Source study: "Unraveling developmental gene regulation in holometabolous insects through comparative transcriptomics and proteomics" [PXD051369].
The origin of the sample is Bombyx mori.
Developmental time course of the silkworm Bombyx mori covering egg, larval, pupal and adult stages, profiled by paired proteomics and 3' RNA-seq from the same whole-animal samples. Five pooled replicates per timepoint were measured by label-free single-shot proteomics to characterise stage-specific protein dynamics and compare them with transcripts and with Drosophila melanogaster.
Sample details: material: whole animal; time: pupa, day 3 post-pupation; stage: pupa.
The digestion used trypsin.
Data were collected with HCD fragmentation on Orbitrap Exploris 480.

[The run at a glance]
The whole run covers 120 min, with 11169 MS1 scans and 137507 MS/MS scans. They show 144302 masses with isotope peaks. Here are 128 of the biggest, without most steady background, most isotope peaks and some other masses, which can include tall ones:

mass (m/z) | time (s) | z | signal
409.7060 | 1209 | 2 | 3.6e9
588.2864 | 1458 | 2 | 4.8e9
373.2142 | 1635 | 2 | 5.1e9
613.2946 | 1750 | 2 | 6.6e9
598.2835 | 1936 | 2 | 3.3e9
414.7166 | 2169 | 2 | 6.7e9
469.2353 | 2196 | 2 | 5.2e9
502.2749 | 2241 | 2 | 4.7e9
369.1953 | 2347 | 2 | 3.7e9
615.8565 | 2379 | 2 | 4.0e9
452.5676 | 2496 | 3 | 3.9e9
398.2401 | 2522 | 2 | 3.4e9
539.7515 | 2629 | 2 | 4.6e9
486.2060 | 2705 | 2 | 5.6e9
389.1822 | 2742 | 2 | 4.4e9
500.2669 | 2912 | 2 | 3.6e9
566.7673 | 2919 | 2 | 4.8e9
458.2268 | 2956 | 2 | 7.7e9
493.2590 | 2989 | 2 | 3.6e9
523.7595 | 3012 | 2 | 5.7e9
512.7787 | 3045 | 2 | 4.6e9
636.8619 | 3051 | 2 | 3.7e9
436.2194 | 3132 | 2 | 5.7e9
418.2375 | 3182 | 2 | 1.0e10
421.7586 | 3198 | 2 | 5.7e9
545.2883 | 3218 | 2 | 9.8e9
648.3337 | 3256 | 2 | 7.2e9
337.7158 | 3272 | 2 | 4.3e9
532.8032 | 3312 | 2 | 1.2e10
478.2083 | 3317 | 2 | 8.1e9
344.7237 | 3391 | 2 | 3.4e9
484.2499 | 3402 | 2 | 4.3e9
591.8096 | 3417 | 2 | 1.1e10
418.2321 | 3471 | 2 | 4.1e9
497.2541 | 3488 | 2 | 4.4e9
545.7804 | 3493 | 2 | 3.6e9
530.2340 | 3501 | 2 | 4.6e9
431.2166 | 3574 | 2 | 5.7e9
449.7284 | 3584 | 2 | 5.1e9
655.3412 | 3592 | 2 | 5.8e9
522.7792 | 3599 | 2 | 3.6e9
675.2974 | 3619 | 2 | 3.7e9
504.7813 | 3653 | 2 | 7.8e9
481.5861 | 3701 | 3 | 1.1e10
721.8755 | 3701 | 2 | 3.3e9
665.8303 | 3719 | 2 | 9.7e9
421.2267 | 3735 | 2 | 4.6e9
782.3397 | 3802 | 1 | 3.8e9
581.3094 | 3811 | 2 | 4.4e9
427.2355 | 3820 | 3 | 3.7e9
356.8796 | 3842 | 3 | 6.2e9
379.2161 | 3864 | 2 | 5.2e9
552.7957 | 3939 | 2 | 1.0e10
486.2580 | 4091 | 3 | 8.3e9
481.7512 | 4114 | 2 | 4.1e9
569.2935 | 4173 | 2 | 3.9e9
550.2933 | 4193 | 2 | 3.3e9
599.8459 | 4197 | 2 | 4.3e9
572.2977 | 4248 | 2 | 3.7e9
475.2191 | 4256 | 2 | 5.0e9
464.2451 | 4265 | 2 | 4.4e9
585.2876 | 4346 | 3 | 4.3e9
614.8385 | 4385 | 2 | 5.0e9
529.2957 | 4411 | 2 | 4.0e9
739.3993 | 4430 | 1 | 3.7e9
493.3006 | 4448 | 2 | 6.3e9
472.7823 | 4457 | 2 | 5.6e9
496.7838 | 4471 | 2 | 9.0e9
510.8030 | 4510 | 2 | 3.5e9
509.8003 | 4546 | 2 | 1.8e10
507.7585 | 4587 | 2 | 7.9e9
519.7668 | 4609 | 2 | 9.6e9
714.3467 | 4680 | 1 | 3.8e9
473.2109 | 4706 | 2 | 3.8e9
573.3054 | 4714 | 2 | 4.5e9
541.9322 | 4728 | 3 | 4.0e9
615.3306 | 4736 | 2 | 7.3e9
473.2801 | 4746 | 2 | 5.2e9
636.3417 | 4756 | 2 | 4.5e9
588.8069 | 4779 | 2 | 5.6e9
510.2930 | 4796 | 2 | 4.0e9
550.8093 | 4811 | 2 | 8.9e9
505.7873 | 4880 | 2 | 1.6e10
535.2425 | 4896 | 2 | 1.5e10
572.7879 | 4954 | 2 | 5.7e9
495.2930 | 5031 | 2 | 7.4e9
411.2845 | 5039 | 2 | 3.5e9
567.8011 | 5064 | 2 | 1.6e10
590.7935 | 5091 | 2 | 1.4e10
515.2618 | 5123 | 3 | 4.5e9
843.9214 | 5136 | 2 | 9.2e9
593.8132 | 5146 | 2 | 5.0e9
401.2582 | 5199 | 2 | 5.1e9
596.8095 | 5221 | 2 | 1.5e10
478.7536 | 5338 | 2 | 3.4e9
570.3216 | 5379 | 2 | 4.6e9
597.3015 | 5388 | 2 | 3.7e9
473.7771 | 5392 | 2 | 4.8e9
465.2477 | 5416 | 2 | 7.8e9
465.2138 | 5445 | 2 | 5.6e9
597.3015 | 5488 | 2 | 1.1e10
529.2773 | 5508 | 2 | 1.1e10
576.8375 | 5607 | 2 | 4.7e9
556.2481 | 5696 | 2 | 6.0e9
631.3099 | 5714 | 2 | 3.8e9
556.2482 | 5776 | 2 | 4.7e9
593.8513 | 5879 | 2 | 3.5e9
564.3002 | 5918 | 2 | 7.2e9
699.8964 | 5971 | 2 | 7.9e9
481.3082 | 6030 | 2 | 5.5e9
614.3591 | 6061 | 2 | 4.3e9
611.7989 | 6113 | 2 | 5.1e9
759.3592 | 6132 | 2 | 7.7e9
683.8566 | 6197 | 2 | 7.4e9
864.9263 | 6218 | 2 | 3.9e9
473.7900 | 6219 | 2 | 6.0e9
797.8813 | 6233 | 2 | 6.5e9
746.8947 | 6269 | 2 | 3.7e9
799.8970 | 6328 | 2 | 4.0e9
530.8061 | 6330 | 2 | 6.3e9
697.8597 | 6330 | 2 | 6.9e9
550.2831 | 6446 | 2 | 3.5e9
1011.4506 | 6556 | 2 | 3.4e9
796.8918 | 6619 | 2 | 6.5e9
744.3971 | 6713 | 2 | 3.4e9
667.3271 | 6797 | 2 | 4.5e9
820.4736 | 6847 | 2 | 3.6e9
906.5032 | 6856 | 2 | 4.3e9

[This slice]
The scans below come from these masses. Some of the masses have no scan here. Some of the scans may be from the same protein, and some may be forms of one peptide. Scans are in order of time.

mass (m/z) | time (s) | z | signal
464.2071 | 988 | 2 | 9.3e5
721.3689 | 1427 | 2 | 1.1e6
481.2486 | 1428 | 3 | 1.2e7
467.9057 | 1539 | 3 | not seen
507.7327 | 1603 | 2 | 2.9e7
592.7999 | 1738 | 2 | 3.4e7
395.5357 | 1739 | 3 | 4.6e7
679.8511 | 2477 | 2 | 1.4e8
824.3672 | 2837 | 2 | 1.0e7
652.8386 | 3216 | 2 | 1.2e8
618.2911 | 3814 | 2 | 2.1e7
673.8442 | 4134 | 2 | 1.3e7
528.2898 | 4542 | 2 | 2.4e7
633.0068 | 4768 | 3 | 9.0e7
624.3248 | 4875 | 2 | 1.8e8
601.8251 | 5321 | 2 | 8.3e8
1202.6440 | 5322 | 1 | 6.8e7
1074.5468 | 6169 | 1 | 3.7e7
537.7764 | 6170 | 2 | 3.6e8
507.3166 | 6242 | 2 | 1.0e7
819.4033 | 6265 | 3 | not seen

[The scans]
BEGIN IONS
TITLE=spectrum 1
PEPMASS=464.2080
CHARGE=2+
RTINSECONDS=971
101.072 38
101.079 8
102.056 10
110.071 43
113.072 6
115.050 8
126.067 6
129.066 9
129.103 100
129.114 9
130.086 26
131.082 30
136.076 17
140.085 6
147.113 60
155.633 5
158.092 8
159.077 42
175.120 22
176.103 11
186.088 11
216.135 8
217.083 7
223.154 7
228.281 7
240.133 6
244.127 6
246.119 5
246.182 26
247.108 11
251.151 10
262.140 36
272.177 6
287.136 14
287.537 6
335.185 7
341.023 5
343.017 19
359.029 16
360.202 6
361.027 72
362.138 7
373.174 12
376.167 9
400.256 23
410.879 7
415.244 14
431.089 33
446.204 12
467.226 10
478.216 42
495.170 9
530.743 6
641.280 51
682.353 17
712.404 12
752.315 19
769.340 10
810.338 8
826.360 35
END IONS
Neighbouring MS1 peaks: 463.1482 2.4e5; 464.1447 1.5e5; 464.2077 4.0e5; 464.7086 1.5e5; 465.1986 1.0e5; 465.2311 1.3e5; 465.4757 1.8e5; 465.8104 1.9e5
Peak labels:
  147.113 y(1) +K
  262.140 y(2) +D
  478.216 y(4) +SE
  641.280 y(5) +Y
  769.340 y(6) +Q
  826.360 y(7) +G
  159.077 b(2) +TG
  287.136 b(3) +Q
  129.103 y(1)-H2O
  130.086 y(1)-NH3
  244.127 y(2)-H2O
  373.174 y(3)-H2O
  752.315 y(6)-NH3
  376.167 y(6)-H2O^2
  131.082 a(2)
  495.170 int. YSED
  101.072 immonium Q
  102.056 immonium E
  136.076 immonium Y
Sequence: TGQYSEDK
Match confidence: 0.99
Other possibilities: none in contention

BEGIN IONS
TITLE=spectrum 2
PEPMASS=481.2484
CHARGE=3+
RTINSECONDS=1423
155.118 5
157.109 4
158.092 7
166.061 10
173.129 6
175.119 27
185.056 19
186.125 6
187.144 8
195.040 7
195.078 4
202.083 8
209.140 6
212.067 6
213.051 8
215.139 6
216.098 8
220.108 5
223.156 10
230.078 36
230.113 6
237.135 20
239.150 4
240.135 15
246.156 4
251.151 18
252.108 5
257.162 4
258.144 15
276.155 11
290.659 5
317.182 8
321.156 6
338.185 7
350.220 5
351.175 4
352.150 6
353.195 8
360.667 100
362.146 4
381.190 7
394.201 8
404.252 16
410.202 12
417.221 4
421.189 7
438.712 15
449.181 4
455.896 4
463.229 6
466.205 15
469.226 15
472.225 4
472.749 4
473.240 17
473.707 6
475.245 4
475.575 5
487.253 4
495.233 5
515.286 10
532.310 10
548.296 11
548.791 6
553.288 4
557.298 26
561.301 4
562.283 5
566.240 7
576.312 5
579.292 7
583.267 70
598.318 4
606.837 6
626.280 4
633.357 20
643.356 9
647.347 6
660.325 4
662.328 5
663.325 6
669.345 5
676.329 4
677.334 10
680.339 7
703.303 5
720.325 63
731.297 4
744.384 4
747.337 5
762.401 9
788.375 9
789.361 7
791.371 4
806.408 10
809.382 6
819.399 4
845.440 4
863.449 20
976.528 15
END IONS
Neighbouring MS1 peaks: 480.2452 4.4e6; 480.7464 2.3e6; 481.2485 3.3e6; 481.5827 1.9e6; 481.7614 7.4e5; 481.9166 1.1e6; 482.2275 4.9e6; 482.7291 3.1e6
Peak labels:
  276.155 y(2) +EK
  404.252 y(3) +K
  532.310 y(4) +Q
  633.357 y(5) +T
  317.182 y(5)^2
  762.401 y(6) +E
  863.449 y(7) +T
  976.528 y(8) +L
  557.298 y(9)^2 +H
  606.837 y(10)^2 +V
  230.078 b(2) +DN
  466.205 b(4) +VH
  579.292 b(5) +L
  680.339 b(6) +T
  809.382 b(7) +E
  258.144 y(2)-H2O
  515.286 y(4)-NH3
  744.384 y(6)-H2O
  845.440 y(7)-H2O
  548.296 y(9)-H2O^2
  548.791 y(9)-NH3^2
  598.318 y(10)-NH3^2
  212.067 b(2)-H2O
  213.051 b(2)-NH3
  449.181 b(4)-NH3
  662.328 b(6)-H2O
  791.371 b(7)-H2O
  202.083 a(2)
  475.245 prec-H2O^3
  475.575 prec-NH3^3
  350.220 int. VHL
  487.253 int. ETQK
Sequence: DNVHLTETQKEK
Match confidence: 0.99
Other possibilities: none in contention

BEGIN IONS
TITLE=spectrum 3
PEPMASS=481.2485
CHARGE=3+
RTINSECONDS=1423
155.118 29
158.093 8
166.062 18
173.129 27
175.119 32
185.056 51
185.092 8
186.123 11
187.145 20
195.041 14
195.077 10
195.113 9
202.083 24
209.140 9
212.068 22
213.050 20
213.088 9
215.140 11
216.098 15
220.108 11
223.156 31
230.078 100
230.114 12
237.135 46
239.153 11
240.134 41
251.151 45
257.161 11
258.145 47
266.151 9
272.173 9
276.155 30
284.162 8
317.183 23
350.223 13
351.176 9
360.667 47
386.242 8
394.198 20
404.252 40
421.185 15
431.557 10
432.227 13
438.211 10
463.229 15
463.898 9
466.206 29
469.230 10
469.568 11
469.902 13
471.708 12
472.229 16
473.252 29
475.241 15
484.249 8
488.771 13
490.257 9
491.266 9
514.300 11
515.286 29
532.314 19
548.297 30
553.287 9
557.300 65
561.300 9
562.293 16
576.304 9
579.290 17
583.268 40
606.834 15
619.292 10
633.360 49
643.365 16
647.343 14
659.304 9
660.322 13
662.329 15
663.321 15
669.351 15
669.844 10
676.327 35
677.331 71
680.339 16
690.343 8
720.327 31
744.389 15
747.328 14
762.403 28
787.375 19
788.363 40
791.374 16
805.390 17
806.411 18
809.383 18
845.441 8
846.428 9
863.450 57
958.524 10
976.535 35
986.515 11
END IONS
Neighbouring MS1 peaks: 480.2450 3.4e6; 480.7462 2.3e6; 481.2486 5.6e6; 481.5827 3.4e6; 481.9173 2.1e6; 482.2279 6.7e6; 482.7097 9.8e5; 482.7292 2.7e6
Same precursor as scan 2 and at about the same time. The peaks in common include scan 2's y(4), y(5), y(5)^2, y(6), y(7), y(8), y(9)^2 and y(10)^2.
Peak labels:
  276.155 y(2) +EK
  404.252 y(3) +K
  532.314 y(4) +Q
  633.360 y(5) +T
  317.183 y(5)^2
  762.403 y(6) +E
  863.450 y(7) +T
  432.227 y(7)^2
  976.535 y(8) +L
  488.771 y(8)^2
  557.300 y(9)^2 +H
  606.834 y(10)^2 +V
  230.078 b(2) +DN
  466.206 b(4) +VH
  579.290 b(5) +L
  680.339 b(6) +T
  809.383 b(7) +E
  258.145 y(2)-H2O
  386.242 y(3)-H2O
  514.300 y(4)-H2O
  515.286 y(4)-NH3
  744.389 y(6)-H2O
  845.441 y(7)-H2O
  846.428 y(7)-NH3
  958.524 y(8)-H2O
  548.297 y(9)-H2O^2
  212.068 b(2)-H2O
  213.050 b(2)-NH3
  662.329 b(6)-H2O
  791.374 b(7)-H2O
  202.083 a(2)
  438.211 a(4)
  475.241 prec-H2O^3
  187.145 int. LT-CO
  209.140 int. VH-CO
  215.140 int. LT
  223.156 int. HL-CO
  230.114 int. TQ
  237.135 int. VH
  251.151 int. HL
  257.161 int. QK
  351.176 int. NVH
Sequence: DNVHLTETQKEK
Match confidence: 0.99
Other possibilities: none in contention

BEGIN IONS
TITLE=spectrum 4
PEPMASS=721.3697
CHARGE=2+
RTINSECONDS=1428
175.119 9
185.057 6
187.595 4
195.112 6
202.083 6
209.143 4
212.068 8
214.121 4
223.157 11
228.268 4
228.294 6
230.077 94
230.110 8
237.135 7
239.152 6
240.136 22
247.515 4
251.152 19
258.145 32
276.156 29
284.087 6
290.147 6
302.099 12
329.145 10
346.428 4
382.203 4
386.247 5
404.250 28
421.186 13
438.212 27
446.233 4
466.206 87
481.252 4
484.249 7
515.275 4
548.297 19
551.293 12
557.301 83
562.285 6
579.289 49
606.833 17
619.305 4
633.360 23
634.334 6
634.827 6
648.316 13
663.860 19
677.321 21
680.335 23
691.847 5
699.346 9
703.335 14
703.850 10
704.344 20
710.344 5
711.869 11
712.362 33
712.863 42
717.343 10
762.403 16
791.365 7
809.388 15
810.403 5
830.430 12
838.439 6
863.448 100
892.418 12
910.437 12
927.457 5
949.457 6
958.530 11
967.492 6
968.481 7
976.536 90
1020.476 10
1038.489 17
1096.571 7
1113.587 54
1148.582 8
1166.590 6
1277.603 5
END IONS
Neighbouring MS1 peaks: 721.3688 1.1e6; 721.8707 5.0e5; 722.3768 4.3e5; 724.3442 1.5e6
The same neutral mass as scan 3, in a different charge state and at about the same time. The peaks in common include scan 3's y(2), y(3), y(5), y(6), y(7), y(8), y(9)^2 and y(10)^2.
Peak labels:
  276.156 y(2) +EK
  404.250 y(3) +K
  633.360 y(5) +TQ
  762.403 y(6) +E
  863.448 y(7) +T
  976.536 y(8) +L
  1113.587 y(9) +H
  557.301 y(9)^2
  606.833 y(10)^2 +V
  663.860 y(11)^2 +N
  230.077 b(2) +DN
  329.145 b(3) +V
  466.206 b(4) +H
  579.289 b(5) +L
  680.335 b(6) +T
  809.388 b(7) +E
  910.437 b(8) +T
  1038.489 b(9) +Q
  1166.590 b(10) +K
  648.316 b(11)^2 +E
  258.145 y(2)-H2O
  386.247 y(3)-H2O
  515.275 y(4)-NH3
  958.530 y(8)-H2O
  1096.571 y(9)-NH3
  548.297 y(9)-H2O^2
  212.068 b(2)-H2O
  791.365 b(7)-H2O
  892.418 b(8)-H2O
  1020.476 b(9)-H2O
  1148.582 b(10)-H2O
  1277.603 b(11)-H2O
  202.083 a(2)
  438.212 a(4)
  551.293 a(5)
  712.362 prec-H2O^2
  712.863 prec-NH3^2
  214.121 int. NV
  223.157 int. HL-CO
  237.135 int. VH
  251.152 int. HL
Sequence: DNVHLTETQKEK
Match confidence: 0.99
Other possibilities: none in contention

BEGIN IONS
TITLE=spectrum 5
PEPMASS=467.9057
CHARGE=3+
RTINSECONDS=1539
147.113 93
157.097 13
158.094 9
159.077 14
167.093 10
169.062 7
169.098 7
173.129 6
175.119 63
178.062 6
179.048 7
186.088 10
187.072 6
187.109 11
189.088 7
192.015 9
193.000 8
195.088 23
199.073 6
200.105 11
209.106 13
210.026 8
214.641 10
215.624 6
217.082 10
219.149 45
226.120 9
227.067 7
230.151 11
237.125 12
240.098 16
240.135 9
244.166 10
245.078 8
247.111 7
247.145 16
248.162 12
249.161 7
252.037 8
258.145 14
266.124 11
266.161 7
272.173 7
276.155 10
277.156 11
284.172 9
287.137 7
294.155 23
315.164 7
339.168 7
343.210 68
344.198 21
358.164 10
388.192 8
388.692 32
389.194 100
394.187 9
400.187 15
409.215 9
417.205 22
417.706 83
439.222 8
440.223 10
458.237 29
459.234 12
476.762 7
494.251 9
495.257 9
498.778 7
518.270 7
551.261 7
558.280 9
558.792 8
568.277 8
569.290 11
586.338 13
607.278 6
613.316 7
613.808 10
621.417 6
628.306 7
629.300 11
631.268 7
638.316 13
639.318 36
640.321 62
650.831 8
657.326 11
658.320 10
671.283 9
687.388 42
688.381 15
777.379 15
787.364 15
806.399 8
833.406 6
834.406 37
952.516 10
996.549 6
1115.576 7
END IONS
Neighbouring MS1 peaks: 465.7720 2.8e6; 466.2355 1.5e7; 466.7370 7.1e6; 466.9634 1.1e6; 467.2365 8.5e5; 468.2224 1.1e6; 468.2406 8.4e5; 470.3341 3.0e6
Relative to scan 1, the neutral mass is about 474.29 Da heavier. Shared peaks include that scan's b(2), b(3) and y(1). Moved by the same mass: that scan's y(4) to 952.516 (y(8) here), y(5) to 1115.576 (y(9) here).
Peak labels:
  147.113 y(1) +K
  621.417 y(5)
  952.516 y(8) +SED
  476.762 y(8)^2
  1115.576 y(9) +Y
  650.831 y(11)^2 +GQ
  159.077 b(2) +TG
  287.137 b(3) +Q
  628.306 b(11)^2
  613.316 y(10)-H2O^2
  613.808 y(10)-NH3^2
Sequence: TGQYSEDKAFKK
Match confidence: 0.90
Other possibilities: none in contention

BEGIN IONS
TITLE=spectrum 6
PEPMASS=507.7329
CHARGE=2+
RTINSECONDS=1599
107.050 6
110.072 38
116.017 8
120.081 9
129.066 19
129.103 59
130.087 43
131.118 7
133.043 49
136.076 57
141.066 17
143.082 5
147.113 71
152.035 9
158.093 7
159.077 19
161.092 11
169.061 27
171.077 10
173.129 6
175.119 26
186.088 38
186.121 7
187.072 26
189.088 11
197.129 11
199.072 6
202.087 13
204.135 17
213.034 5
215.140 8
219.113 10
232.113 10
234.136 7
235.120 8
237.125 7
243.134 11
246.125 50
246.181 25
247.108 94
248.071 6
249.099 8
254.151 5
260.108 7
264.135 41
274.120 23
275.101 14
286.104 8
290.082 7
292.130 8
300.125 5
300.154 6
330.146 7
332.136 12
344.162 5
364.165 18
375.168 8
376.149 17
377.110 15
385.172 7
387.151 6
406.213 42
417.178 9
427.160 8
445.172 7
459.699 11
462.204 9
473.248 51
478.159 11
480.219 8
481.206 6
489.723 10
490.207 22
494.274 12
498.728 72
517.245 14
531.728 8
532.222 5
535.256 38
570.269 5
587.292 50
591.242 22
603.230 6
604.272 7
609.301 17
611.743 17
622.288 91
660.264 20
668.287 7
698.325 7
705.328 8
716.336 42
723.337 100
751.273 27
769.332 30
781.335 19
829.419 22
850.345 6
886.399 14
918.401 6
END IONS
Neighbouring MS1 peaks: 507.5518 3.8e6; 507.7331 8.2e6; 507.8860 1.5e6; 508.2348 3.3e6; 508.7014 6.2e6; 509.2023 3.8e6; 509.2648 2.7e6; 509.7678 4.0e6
Peak labels:
  147.113 y(1) +K
  246.181 y(2) +V
  406.213 y(3) +C[+57.0215]
  535.256 y(4) +E
  622.288 y(5) +S
  723.337 y(6) +T
  886.399 y(7) +Y
  292.130 b(2) +QY
  129.103 y(1)-H2O
  130.087 y(1)-NH3
  517.245 y(4)-H2O
  604.272 y(5)-H2O
  705.328 y(6)-H2O
  274.120 b(2)-H2O
  275.101 b(2)-NH3
  375.168 b(3)-H2O
  376.149 b(3)-NH3
  462.204 b(4)-H2O
  591.242 b(5)-H2O
  751.273 b(6)-H2O
  850.345 b(7)-H2O
  264.135 a(2)
  498.728 prec-H2O^2
  478.159 int. TSEC[+57.0215]
  133.043 immonium C(cam)
  136.076 immonium Y
Sequence: QYTSEC[+57.0215]VK
Match confidence: 0.99
Other possibilities: none in contention

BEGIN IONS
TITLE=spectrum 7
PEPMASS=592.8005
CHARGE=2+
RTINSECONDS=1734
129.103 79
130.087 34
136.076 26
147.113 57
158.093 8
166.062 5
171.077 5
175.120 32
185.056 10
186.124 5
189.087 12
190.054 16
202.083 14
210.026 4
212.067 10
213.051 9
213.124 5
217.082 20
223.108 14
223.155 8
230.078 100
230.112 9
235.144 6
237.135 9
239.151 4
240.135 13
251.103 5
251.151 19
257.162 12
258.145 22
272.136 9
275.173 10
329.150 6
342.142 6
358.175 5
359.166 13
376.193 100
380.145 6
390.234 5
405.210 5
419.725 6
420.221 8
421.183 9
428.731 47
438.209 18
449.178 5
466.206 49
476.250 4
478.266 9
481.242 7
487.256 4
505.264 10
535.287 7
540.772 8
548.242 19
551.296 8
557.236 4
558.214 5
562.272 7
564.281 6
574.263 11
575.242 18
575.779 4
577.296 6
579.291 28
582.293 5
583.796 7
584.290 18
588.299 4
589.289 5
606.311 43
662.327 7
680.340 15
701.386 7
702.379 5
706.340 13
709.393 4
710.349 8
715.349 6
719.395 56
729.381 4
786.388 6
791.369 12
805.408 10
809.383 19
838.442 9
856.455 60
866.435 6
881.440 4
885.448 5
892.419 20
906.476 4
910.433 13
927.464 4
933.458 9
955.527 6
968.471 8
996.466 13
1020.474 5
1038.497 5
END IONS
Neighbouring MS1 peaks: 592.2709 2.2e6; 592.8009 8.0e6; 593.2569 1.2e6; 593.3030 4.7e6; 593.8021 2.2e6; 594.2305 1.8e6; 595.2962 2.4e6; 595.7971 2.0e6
Against scan 2, this peptide measures about 257.14 Da lighter. The peaks in common include scan 2's b(2), b(4), b(5), b(6) and b(7). Moved by the same mass: that scan's y(3) to 147.113 (y(1) here), y(4) to 275.173 (y(2) here), y(6) to 505.264 (y(4) here), y(7) to 606.311 (y(5) here), y(8) to 719.395 (y(6) here).
Peak labels:
  147.113 y(1) +K
  275.173 y(2) +Q
  505.264 y(4) +ET
  606.311 y(5) +T
  719.395 y(6) +L
  856.455 y(7) +H
  428.731 y(7)^2
  955.527 y(8) +V
  478.266 y(8)^2
  535.287 y(9)^2 +N
  230.078 b(2) +DN
  329.150 b(3) +V
  466.206 b(4) +H
  579.291 b(5) +L
  680.340 b(6) +T
  809.383 b(7) +E
  910.433 b(8) +T
  1038.497 b(9) +Q
  129.103 y(1)-H2O
  130.087 y(1)-NH3
  257.162 y(2)-H2O
  258.145 y(2)-NH3
  487.256 y(4)-H2O
  588.299 y(5)-H2O
  589.289 y(5)-NH3
  701.386 y(6)-H2O
  838.442 y(7)-H2O
  419.725 y(7)-H2O^2
  420.221 y(7)-NH3^2
  212.067 b(2)-H2O
  213.051 b(2)-NH3
  449.178 b(4)-NH3
  662.327 b(6)-H2O
  791.369 b(7)-H2O
  892.419 b(8)-H2O
  1020.474 b(9)-H2O
  202.083 a(2)
  438.209 a(4)
  551.296 a(5)
  583.796 prec-H2O^2
  584.290 prec-NH3^2
  223.155 int. HL-CO
  230.112 int. TQ
  237.135 int. VH
  251.151 int. HL
  481.242 int. HLTE
Sequence: DNVHLTETQK
Match confidence: 0.99
Other possibilities: none in contention

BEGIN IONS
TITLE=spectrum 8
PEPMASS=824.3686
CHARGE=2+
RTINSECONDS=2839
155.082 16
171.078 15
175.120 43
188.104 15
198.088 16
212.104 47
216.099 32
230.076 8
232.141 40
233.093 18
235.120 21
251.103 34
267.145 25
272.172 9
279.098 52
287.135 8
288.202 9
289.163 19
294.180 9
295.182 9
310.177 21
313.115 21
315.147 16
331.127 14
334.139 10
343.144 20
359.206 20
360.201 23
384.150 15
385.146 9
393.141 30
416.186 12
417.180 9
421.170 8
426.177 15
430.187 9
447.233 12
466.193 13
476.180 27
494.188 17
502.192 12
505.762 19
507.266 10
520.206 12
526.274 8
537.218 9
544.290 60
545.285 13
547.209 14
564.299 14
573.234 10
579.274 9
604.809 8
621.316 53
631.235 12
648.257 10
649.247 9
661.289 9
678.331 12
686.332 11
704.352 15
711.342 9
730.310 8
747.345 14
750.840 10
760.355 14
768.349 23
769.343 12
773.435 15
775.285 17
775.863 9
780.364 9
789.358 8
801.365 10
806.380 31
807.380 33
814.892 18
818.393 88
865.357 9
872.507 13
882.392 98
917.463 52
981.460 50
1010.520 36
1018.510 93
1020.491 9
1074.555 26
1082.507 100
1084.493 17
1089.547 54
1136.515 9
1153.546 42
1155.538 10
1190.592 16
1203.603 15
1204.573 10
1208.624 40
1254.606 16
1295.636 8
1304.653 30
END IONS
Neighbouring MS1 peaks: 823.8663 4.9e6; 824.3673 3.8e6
Peak labels: -
Sequence: no peptide assigned

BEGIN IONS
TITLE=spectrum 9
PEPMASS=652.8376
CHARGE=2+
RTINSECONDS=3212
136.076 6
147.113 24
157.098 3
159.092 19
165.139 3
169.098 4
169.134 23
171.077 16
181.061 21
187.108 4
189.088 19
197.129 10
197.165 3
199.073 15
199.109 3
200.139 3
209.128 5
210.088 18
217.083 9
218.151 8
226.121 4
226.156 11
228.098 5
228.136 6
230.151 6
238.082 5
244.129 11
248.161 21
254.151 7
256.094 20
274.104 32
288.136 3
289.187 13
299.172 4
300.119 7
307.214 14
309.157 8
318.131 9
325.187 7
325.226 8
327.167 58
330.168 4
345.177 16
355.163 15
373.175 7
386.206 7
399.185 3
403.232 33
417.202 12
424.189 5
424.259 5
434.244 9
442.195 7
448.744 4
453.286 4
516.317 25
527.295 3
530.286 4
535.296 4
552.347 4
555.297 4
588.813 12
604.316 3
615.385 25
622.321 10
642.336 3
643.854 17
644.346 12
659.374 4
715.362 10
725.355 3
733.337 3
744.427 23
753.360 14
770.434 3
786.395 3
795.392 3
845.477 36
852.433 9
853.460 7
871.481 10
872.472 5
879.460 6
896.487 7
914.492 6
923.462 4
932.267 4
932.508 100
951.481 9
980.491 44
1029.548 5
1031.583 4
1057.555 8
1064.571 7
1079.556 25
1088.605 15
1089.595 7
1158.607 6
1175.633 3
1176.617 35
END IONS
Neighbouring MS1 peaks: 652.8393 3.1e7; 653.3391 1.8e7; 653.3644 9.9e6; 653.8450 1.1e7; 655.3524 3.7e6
Peak labels:
  147.113 y(1) +K
  218.151 y(2) +A
  289.187 y(3) +A
  403.232 y(4) +N
  516.317 y(5) +I
  615.385 y(6) +V
  744.427 y(7) +E
  845.477 y(8) +T
  932.508 y(9) +S
  1031.583 y(10) +V
  1088.605 y(11) +G
  1175.633 y(12) +S
  217.083 b(2) +ES
  274.104 b(3) +G
  373.175 b(4) +V
  200.139 y(2)-H2O
  386.206 y(4)-NH3
  914.492 y(9)-H2O
  1158.607 y(12)-NH3
  199.073 b(2)-H2O
  256.094 b(3)-H2O
  355.163 b(4)-H2O
  442.195 b(5)-H2O
  189.088 a(2)
  345.177 a(4)
  226.121 int. SGV-H2O
  244.129 int. SGV
  299.172 int. INA
  300.119 int. STE-H2O
  318.131 int. STE
  330.168 int. TEV
  417.202 int. VSTE
Sequence: ESGVSTEVINAAK
Match confidence: 0.99
Other possibilities: none in contention
Probably co-isolated: KPVGAVMSTWTK (2+), giving b(2) 226.156, y(2) 248.161, b(3) 325.226, y(3) 434.244, b(5) 453.286, y(5) 622.321, y(6) 753.360, y(7) 852.433, y(9) 980.491, b(10) 1057.555, y(10) 1079.556, y(11) 1176.617

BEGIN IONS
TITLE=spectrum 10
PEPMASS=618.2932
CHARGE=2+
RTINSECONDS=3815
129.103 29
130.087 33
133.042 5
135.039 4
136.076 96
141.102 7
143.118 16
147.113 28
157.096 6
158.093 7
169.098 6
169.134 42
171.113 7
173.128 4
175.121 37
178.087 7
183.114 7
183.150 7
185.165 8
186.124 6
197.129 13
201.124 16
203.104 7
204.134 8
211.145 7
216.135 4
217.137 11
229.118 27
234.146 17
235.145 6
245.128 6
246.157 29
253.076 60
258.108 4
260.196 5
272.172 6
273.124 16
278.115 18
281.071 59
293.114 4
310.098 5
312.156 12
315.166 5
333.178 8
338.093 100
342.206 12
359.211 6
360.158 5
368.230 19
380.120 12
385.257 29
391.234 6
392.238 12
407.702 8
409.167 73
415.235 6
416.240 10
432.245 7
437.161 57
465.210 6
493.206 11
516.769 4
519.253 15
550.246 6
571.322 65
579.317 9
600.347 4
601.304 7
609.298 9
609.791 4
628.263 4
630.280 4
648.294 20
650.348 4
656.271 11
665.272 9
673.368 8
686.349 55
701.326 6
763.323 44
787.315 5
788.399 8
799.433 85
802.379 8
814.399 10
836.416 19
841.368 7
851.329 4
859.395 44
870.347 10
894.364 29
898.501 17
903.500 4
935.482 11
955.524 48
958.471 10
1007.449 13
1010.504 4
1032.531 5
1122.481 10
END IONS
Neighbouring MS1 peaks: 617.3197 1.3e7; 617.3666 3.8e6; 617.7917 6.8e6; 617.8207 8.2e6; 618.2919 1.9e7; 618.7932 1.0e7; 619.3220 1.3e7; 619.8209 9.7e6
Peak labels:
  175.121 y(1) +R
  701.326 y(5)
  802.379 y(6) +T
  859.395 y(7) +G
  958.471 y(8) +V
  278.115 b(3) +GGY
  158.093 y(1)-NH3
  609.298 prec-H2O^2
  136.076 immonium Y
Sequence: GGYVGTSYFER
Match confidence: 0.90
Other possibilities: none in contention

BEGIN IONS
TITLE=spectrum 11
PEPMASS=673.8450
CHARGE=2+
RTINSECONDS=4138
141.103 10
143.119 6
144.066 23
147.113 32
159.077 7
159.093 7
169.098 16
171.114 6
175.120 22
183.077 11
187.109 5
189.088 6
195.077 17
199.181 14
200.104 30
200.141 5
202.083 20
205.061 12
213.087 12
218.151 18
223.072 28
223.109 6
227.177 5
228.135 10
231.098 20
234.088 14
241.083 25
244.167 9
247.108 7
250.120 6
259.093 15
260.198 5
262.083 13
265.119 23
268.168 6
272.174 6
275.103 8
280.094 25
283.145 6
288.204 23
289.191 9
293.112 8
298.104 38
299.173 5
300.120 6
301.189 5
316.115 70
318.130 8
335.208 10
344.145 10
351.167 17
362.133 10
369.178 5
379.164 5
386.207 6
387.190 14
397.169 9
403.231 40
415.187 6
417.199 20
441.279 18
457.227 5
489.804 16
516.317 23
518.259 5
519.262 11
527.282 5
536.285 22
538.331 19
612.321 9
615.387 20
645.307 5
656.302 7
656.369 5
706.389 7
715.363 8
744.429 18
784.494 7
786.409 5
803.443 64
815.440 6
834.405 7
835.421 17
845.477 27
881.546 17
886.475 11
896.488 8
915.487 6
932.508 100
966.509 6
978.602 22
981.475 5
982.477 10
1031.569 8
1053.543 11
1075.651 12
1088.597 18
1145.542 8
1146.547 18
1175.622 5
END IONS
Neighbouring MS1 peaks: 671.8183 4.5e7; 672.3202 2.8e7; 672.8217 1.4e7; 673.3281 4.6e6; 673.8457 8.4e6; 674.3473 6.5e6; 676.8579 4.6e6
Against scan 9, the neutral mass is about 42.01 Da heavier. The peaks in common include that scan's y(5), y(6), y(7), y(8), y(9), y(10), y(11) and y(12). Shifted by that mass: scan 9's b(2) to 259.093, b(3) to 316.115, b(4) to 415.187.
Peak labels:
  147.113 y(1) +K
  218.151 y(2) +A
  289.191 y(3) +A
  403.231 y(4) +N
  516.317 y(5) +I
  615.387 y(6) +V
  744.429 y(7) +E
  845.477 y(8) +T
  932.508 y(9) +S
  1031.569 y(10) +V
  1088.597 y(11) +G
  1175.622 y(12) +S
  259.093 b(2) +[+42.0106]-ES
  316.115 b(3) +G
  415.187 b(4) +V
  200.141 y(2)-H2O
  386.207 y(4)-NH3
  915.487 y(9)-NH3
  536.285 y(11)-NH3^2
  241.083 b(2)-H2O
  298.104 b(3)-H2O
  397.169 b(4)-H2O
  144.066 a(1)
  231.098 a(2)
  387.190 a(4)
  299.173 int. INA
  300.120 int. STE-H2O
  318.130 int. STE
  417.199 int. VSTE
Sequence: [+42.0106]-ESGVSTEVINAAK
Match confidence: 0.90
Other possibilities: none in contention

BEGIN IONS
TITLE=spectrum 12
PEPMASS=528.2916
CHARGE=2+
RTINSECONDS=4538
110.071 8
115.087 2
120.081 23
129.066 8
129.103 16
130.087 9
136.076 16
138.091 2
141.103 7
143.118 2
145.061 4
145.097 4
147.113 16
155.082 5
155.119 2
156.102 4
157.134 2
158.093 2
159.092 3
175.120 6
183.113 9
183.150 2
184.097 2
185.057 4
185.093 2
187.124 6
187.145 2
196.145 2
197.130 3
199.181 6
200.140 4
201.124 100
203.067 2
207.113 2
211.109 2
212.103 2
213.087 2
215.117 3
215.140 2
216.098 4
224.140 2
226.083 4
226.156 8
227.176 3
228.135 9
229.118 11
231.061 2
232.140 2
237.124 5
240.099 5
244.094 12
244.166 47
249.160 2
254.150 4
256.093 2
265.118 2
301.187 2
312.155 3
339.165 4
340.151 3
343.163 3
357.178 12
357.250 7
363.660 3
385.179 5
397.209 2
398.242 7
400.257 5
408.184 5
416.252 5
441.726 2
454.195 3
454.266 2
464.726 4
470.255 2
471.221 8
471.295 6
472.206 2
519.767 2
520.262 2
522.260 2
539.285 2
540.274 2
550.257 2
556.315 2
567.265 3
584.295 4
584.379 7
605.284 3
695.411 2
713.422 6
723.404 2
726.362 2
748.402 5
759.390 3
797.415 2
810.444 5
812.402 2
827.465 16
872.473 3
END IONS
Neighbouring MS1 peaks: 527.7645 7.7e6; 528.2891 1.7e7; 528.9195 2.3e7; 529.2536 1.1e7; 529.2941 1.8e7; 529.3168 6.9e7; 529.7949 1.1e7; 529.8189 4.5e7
Peak labels:
  147.113 y(1) +K
  244.166 y(2) +P
  357.250 y(3) +L
  471.295 y(4) +N
  584.379 y(5) +L
  713.422 y(6) +E
  827.465 y(7) +N
  229.118 b(2) +DL
  343.163 b(3) +N
  472.206 b(4) +E
  129.103 y(1)-H2O
  130.087 y(1)-NH3
  226.156 y(2)-H2O
  454.266 y(4)-NH3
  695.411 y(6)-H2O
  810.444 y(7)-NH3
  211.109 b(2)-H2O
  454.195 b(4)-H2O
  201.124 a(2)
  200.140 int. LN-CO
  216.098 int. NE-CO
  226.083 int. NE-H2O
  228.135 int. LN
  244.094 int. NE
  339.165 int. LNE-H2O
  357.178 int. LNE
  471.221 int. NELN
Sequence: DLNELNLPK
Match confidence: 0.99
Other possibilities: none in contention

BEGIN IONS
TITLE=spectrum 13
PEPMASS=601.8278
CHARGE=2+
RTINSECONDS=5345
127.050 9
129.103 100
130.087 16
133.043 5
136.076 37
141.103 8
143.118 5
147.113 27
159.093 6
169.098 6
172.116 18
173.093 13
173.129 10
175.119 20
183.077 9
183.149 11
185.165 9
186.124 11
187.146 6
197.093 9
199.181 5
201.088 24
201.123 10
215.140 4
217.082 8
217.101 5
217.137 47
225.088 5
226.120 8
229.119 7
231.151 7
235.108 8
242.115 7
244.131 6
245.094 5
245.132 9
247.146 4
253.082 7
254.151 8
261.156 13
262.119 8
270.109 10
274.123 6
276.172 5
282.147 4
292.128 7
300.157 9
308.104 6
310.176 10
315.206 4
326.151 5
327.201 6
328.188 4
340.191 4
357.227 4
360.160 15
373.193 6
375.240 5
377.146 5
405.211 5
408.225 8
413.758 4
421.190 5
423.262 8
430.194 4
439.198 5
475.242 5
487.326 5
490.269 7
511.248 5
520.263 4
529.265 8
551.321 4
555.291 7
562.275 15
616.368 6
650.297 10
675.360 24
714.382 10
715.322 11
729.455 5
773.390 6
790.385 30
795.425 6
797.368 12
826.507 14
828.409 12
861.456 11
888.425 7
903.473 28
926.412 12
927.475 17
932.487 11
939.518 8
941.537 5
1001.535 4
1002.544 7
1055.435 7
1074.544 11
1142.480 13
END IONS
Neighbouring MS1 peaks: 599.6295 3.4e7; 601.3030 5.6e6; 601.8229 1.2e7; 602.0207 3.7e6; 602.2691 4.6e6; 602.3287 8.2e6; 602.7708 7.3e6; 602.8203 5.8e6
Peak labels:
  147.113 y(1) +K
  261.156 y(2) +N
  408.225 y(3) +F
  555.291 y(4) +F
  715.322 y(5) +C[+57.0215]
  828.409 y(6) +L
  927.475 y(7) +V
  1074.544 y(8) +F
  276.172 b(2) +KF
  375.240 b(3) +V
  795.425 b(6) +LC[+57.0215]F
  129.103 y(1)-H2O
  130.087 y(1)-NH3
  244.131 y(2)-NH3
  529.265 y(8)-NH3^2
  357.227 b(3)-H2O
  520.263 b(8)-NH3^2
  133.043 immonium C(cam)
Sequence: KFVLC[+57.0215]FFNK
Match confidence: 0.90
Other possibilities: none in contention
Probably co-isolated: FNDPIEINLK (2+), giving b(2) 262.119, b(3) 377.146, y(4) 487.326, y(5) 616.368, y(6) 729.455, y(7) 826.507, y(8) 941.537

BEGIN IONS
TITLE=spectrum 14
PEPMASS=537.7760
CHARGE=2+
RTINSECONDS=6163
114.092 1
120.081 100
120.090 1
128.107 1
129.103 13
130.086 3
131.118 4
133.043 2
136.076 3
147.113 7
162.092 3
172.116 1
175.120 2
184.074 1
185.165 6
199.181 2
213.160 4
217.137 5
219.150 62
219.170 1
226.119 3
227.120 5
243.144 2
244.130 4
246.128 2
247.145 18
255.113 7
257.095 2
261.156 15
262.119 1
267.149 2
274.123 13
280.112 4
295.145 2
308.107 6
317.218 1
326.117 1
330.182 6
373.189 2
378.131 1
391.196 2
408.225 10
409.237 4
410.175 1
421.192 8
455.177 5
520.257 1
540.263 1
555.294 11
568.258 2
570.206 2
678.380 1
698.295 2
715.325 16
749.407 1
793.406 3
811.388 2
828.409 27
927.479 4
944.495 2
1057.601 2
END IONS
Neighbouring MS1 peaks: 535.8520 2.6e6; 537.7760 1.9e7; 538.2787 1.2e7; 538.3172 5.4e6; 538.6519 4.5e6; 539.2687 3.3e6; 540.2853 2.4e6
Relative to scan 13, the neutral mass is about 128.10 Da lighter. The peaks in common include scan 13's y(1), y(2), y(3), y(4), y(5), y(6) and y(7).
Peak labels:
  147.113 y(1) +K
  261.156 y(2) +N
  408.225 y(3) +F
  555.294 y(4) +F
  715.325 y(5) +C[+57.0215]
  828.409 y(6) +L
  927.479 y(7) +V
  247.145 b(2) +FV
  520.257 b(4) +LC[+57.0215]
  129.103 y(1)-H2O
  130.086 y(1)-NH3
  243.144 y(2)-H2O
  244.130 y(2)-NH3
  391.196 y(3)-NH3
  698.295 y(5)-NH3
  811.388 y(6)-NH3
  219.150 a(2)
  185.165 int. VL-CO
  213.160 int. VL
  246.128 int. LC[+57.0215]-CO
  262.119 int. FN
  267.149 int. FF-CO
  274.123 int. LC[+57.0215]
  280.112 int. C[+57.0215]F-CO
  295.145 int. FF
  308.107 int. C[+57.0215]F
  373.189 int. VLC[+57.0215]
  421.192 int. LC[+57.0215]F
  455.177 int. C[+57.0215]FF
  568.258 int. LC[+57.0215]FF
  120.081 immonium F
  133.043 immonium C(cam)
Sequence: FVLC[+57.0215]FFNK
Match confidence: 0.99
Other possibilities: none in contention

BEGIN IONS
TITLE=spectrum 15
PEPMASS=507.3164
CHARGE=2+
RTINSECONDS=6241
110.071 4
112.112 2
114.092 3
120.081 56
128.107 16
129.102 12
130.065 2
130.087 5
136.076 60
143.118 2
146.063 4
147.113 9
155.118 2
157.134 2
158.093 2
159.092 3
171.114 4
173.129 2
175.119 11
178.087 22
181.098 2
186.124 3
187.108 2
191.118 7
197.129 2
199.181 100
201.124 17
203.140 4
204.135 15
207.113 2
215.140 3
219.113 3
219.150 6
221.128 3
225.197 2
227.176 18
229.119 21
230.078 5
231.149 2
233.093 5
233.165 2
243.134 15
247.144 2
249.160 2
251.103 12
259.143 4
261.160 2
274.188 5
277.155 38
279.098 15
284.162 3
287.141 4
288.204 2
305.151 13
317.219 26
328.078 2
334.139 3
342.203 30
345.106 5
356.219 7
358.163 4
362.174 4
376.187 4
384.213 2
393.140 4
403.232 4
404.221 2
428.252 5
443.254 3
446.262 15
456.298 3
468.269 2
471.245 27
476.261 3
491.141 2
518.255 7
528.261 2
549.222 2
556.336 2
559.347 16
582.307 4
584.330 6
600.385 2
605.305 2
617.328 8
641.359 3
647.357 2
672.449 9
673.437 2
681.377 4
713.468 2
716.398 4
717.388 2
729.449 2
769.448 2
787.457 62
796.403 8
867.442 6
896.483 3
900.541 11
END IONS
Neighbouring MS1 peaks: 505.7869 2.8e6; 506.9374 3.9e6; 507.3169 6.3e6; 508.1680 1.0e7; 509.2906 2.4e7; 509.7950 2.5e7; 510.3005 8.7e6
Peak labels:
  147.113 y(1) +K
  204.135 y(2) +G
  317.219 y(3) +L
  446.262 y(4) +E
  559.347 y(5) +L
  787.457 y(7) +DI
  900.541 y(8) +I
  227.176 b(2) +LI
  342.203 b(3) +D
  129.102 y(1)-H2O
  130.087 y(1)-NH3
  186.124 y(2)-H2O
  187.108 y(2)-NH3
  428.252 y(4)-H2O
  769.448 y(7)-H2O
  199.181 a(2)
  356.219 int. ILE
  471.245 int. DILE
Sequence: LIDILELGK
Match confidence: 0.99
Other possibilities: none in contention

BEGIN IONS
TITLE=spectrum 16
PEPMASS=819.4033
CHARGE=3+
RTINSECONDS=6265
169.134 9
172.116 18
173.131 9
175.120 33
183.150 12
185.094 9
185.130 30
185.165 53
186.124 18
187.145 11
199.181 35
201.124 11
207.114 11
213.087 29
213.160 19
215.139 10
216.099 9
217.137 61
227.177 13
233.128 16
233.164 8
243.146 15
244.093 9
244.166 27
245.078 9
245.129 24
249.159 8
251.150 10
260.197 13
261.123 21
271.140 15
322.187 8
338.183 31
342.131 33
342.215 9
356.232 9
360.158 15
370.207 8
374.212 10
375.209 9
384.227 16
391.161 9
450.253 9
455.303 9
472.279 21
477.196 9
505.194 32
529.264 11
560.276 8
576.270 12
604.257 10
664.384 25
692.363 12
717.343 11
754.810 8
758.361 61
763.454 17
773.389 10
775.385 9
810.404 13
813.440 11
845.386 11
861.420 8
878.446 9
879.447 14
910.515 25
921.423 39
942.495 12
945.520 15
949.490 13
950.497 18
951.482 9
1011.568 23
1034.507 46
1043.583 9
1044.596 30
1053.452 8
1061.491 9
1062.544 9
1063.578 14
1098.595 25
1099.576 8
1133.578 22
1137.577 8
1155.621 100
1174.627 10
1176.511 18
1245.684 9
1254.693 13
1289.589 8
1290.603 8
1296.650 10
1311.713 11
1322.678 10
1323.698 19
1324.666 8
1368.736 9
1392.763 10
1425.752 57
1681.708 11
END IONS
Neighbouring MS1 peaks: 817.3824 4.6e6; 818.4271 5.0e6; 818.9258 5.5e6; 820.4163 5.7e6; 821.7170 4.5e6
Peak labels: -
Sequence: not identified

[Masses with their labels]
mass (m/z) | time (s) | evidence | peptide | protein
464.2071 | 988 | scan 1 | TGQYSEDK | Antennal binding protein (Q2F5L4)
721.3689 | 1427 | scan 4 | DNVHLTETQKEK | Antennal binding protein (Q2F5L4)
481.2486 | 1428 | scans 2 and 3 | DNVHLTETQKEK | Antennal binding protein (Q2F5L4)
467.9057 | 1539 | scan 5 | TGQYSEDKAFKK | Antennal binding protein (Q2F5L4)
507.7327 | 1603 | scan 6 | QYTSEC[+57.0215]VK | Antennal binding protein (Q2F5L4)
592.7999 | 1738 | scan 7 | DNVHLTETQK | Antennal binding protein (Q2F5L4)
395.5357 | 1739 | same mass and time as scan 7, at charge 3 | DNVHLTETQK | Antennal binding protein (Q2F5L4)
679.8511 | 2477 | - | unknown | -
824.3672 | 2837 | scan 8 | unknown | -
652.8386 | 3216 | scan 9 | ESGVSTEVINAAK | Antennal binding protein (Q2F5L4)
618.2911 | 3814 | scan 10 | GGYVGTSYFER | E2 NEDD8-conjugating enzyme (Q2F5S2)
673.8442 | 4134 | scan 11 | [+42.0106]-ESGVSTEVINAAK | Antennal binding protein (Q2F5L4)
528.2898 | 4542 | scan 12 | DLNELNLPK | E2 NEDD8-conjugating enzyme (Q2F5S2)
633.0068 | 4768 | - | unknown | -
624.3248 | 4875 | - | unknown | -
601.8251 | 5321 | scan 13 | KFVLC[+57.0215]FFNK | Antennal binding protein (Q2F5L4)
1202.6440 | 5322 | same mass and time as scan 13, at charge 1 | KFVLC[+57.0215]FFNK | Antennal binding protein (Q2F5L4)
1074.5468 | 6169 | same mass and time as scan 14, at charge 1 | FVLC[+57.0215]FFNK | Antennal binding protein (Q2F5L4)
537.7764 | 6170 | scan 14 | FVLC[+57.0215]FFNK | Antennal binding protein (Q2F5L4)
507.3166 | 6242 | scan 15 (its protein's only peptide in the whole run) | LIDILELGK | Maspardin (A0A8R2R7D3) (rests on one peptide)
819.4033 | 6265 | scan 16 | unknown | -

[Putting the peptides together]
- Scans 1, 2, 3, 4, 5, 6, 7, 9, 11, 13 and 14: 8 peptides of Antennal binding protein (100134928, Q2F5L4). These scans cover residues 22-33 and 36-76 of its 140 residues.
- Scans 10 and 12: 2 peptides of E2 NEDD8-conjugating enzyme (692934, Q2F5S2). These scans cover residues 37-45 and 170-180 of its 183 residues.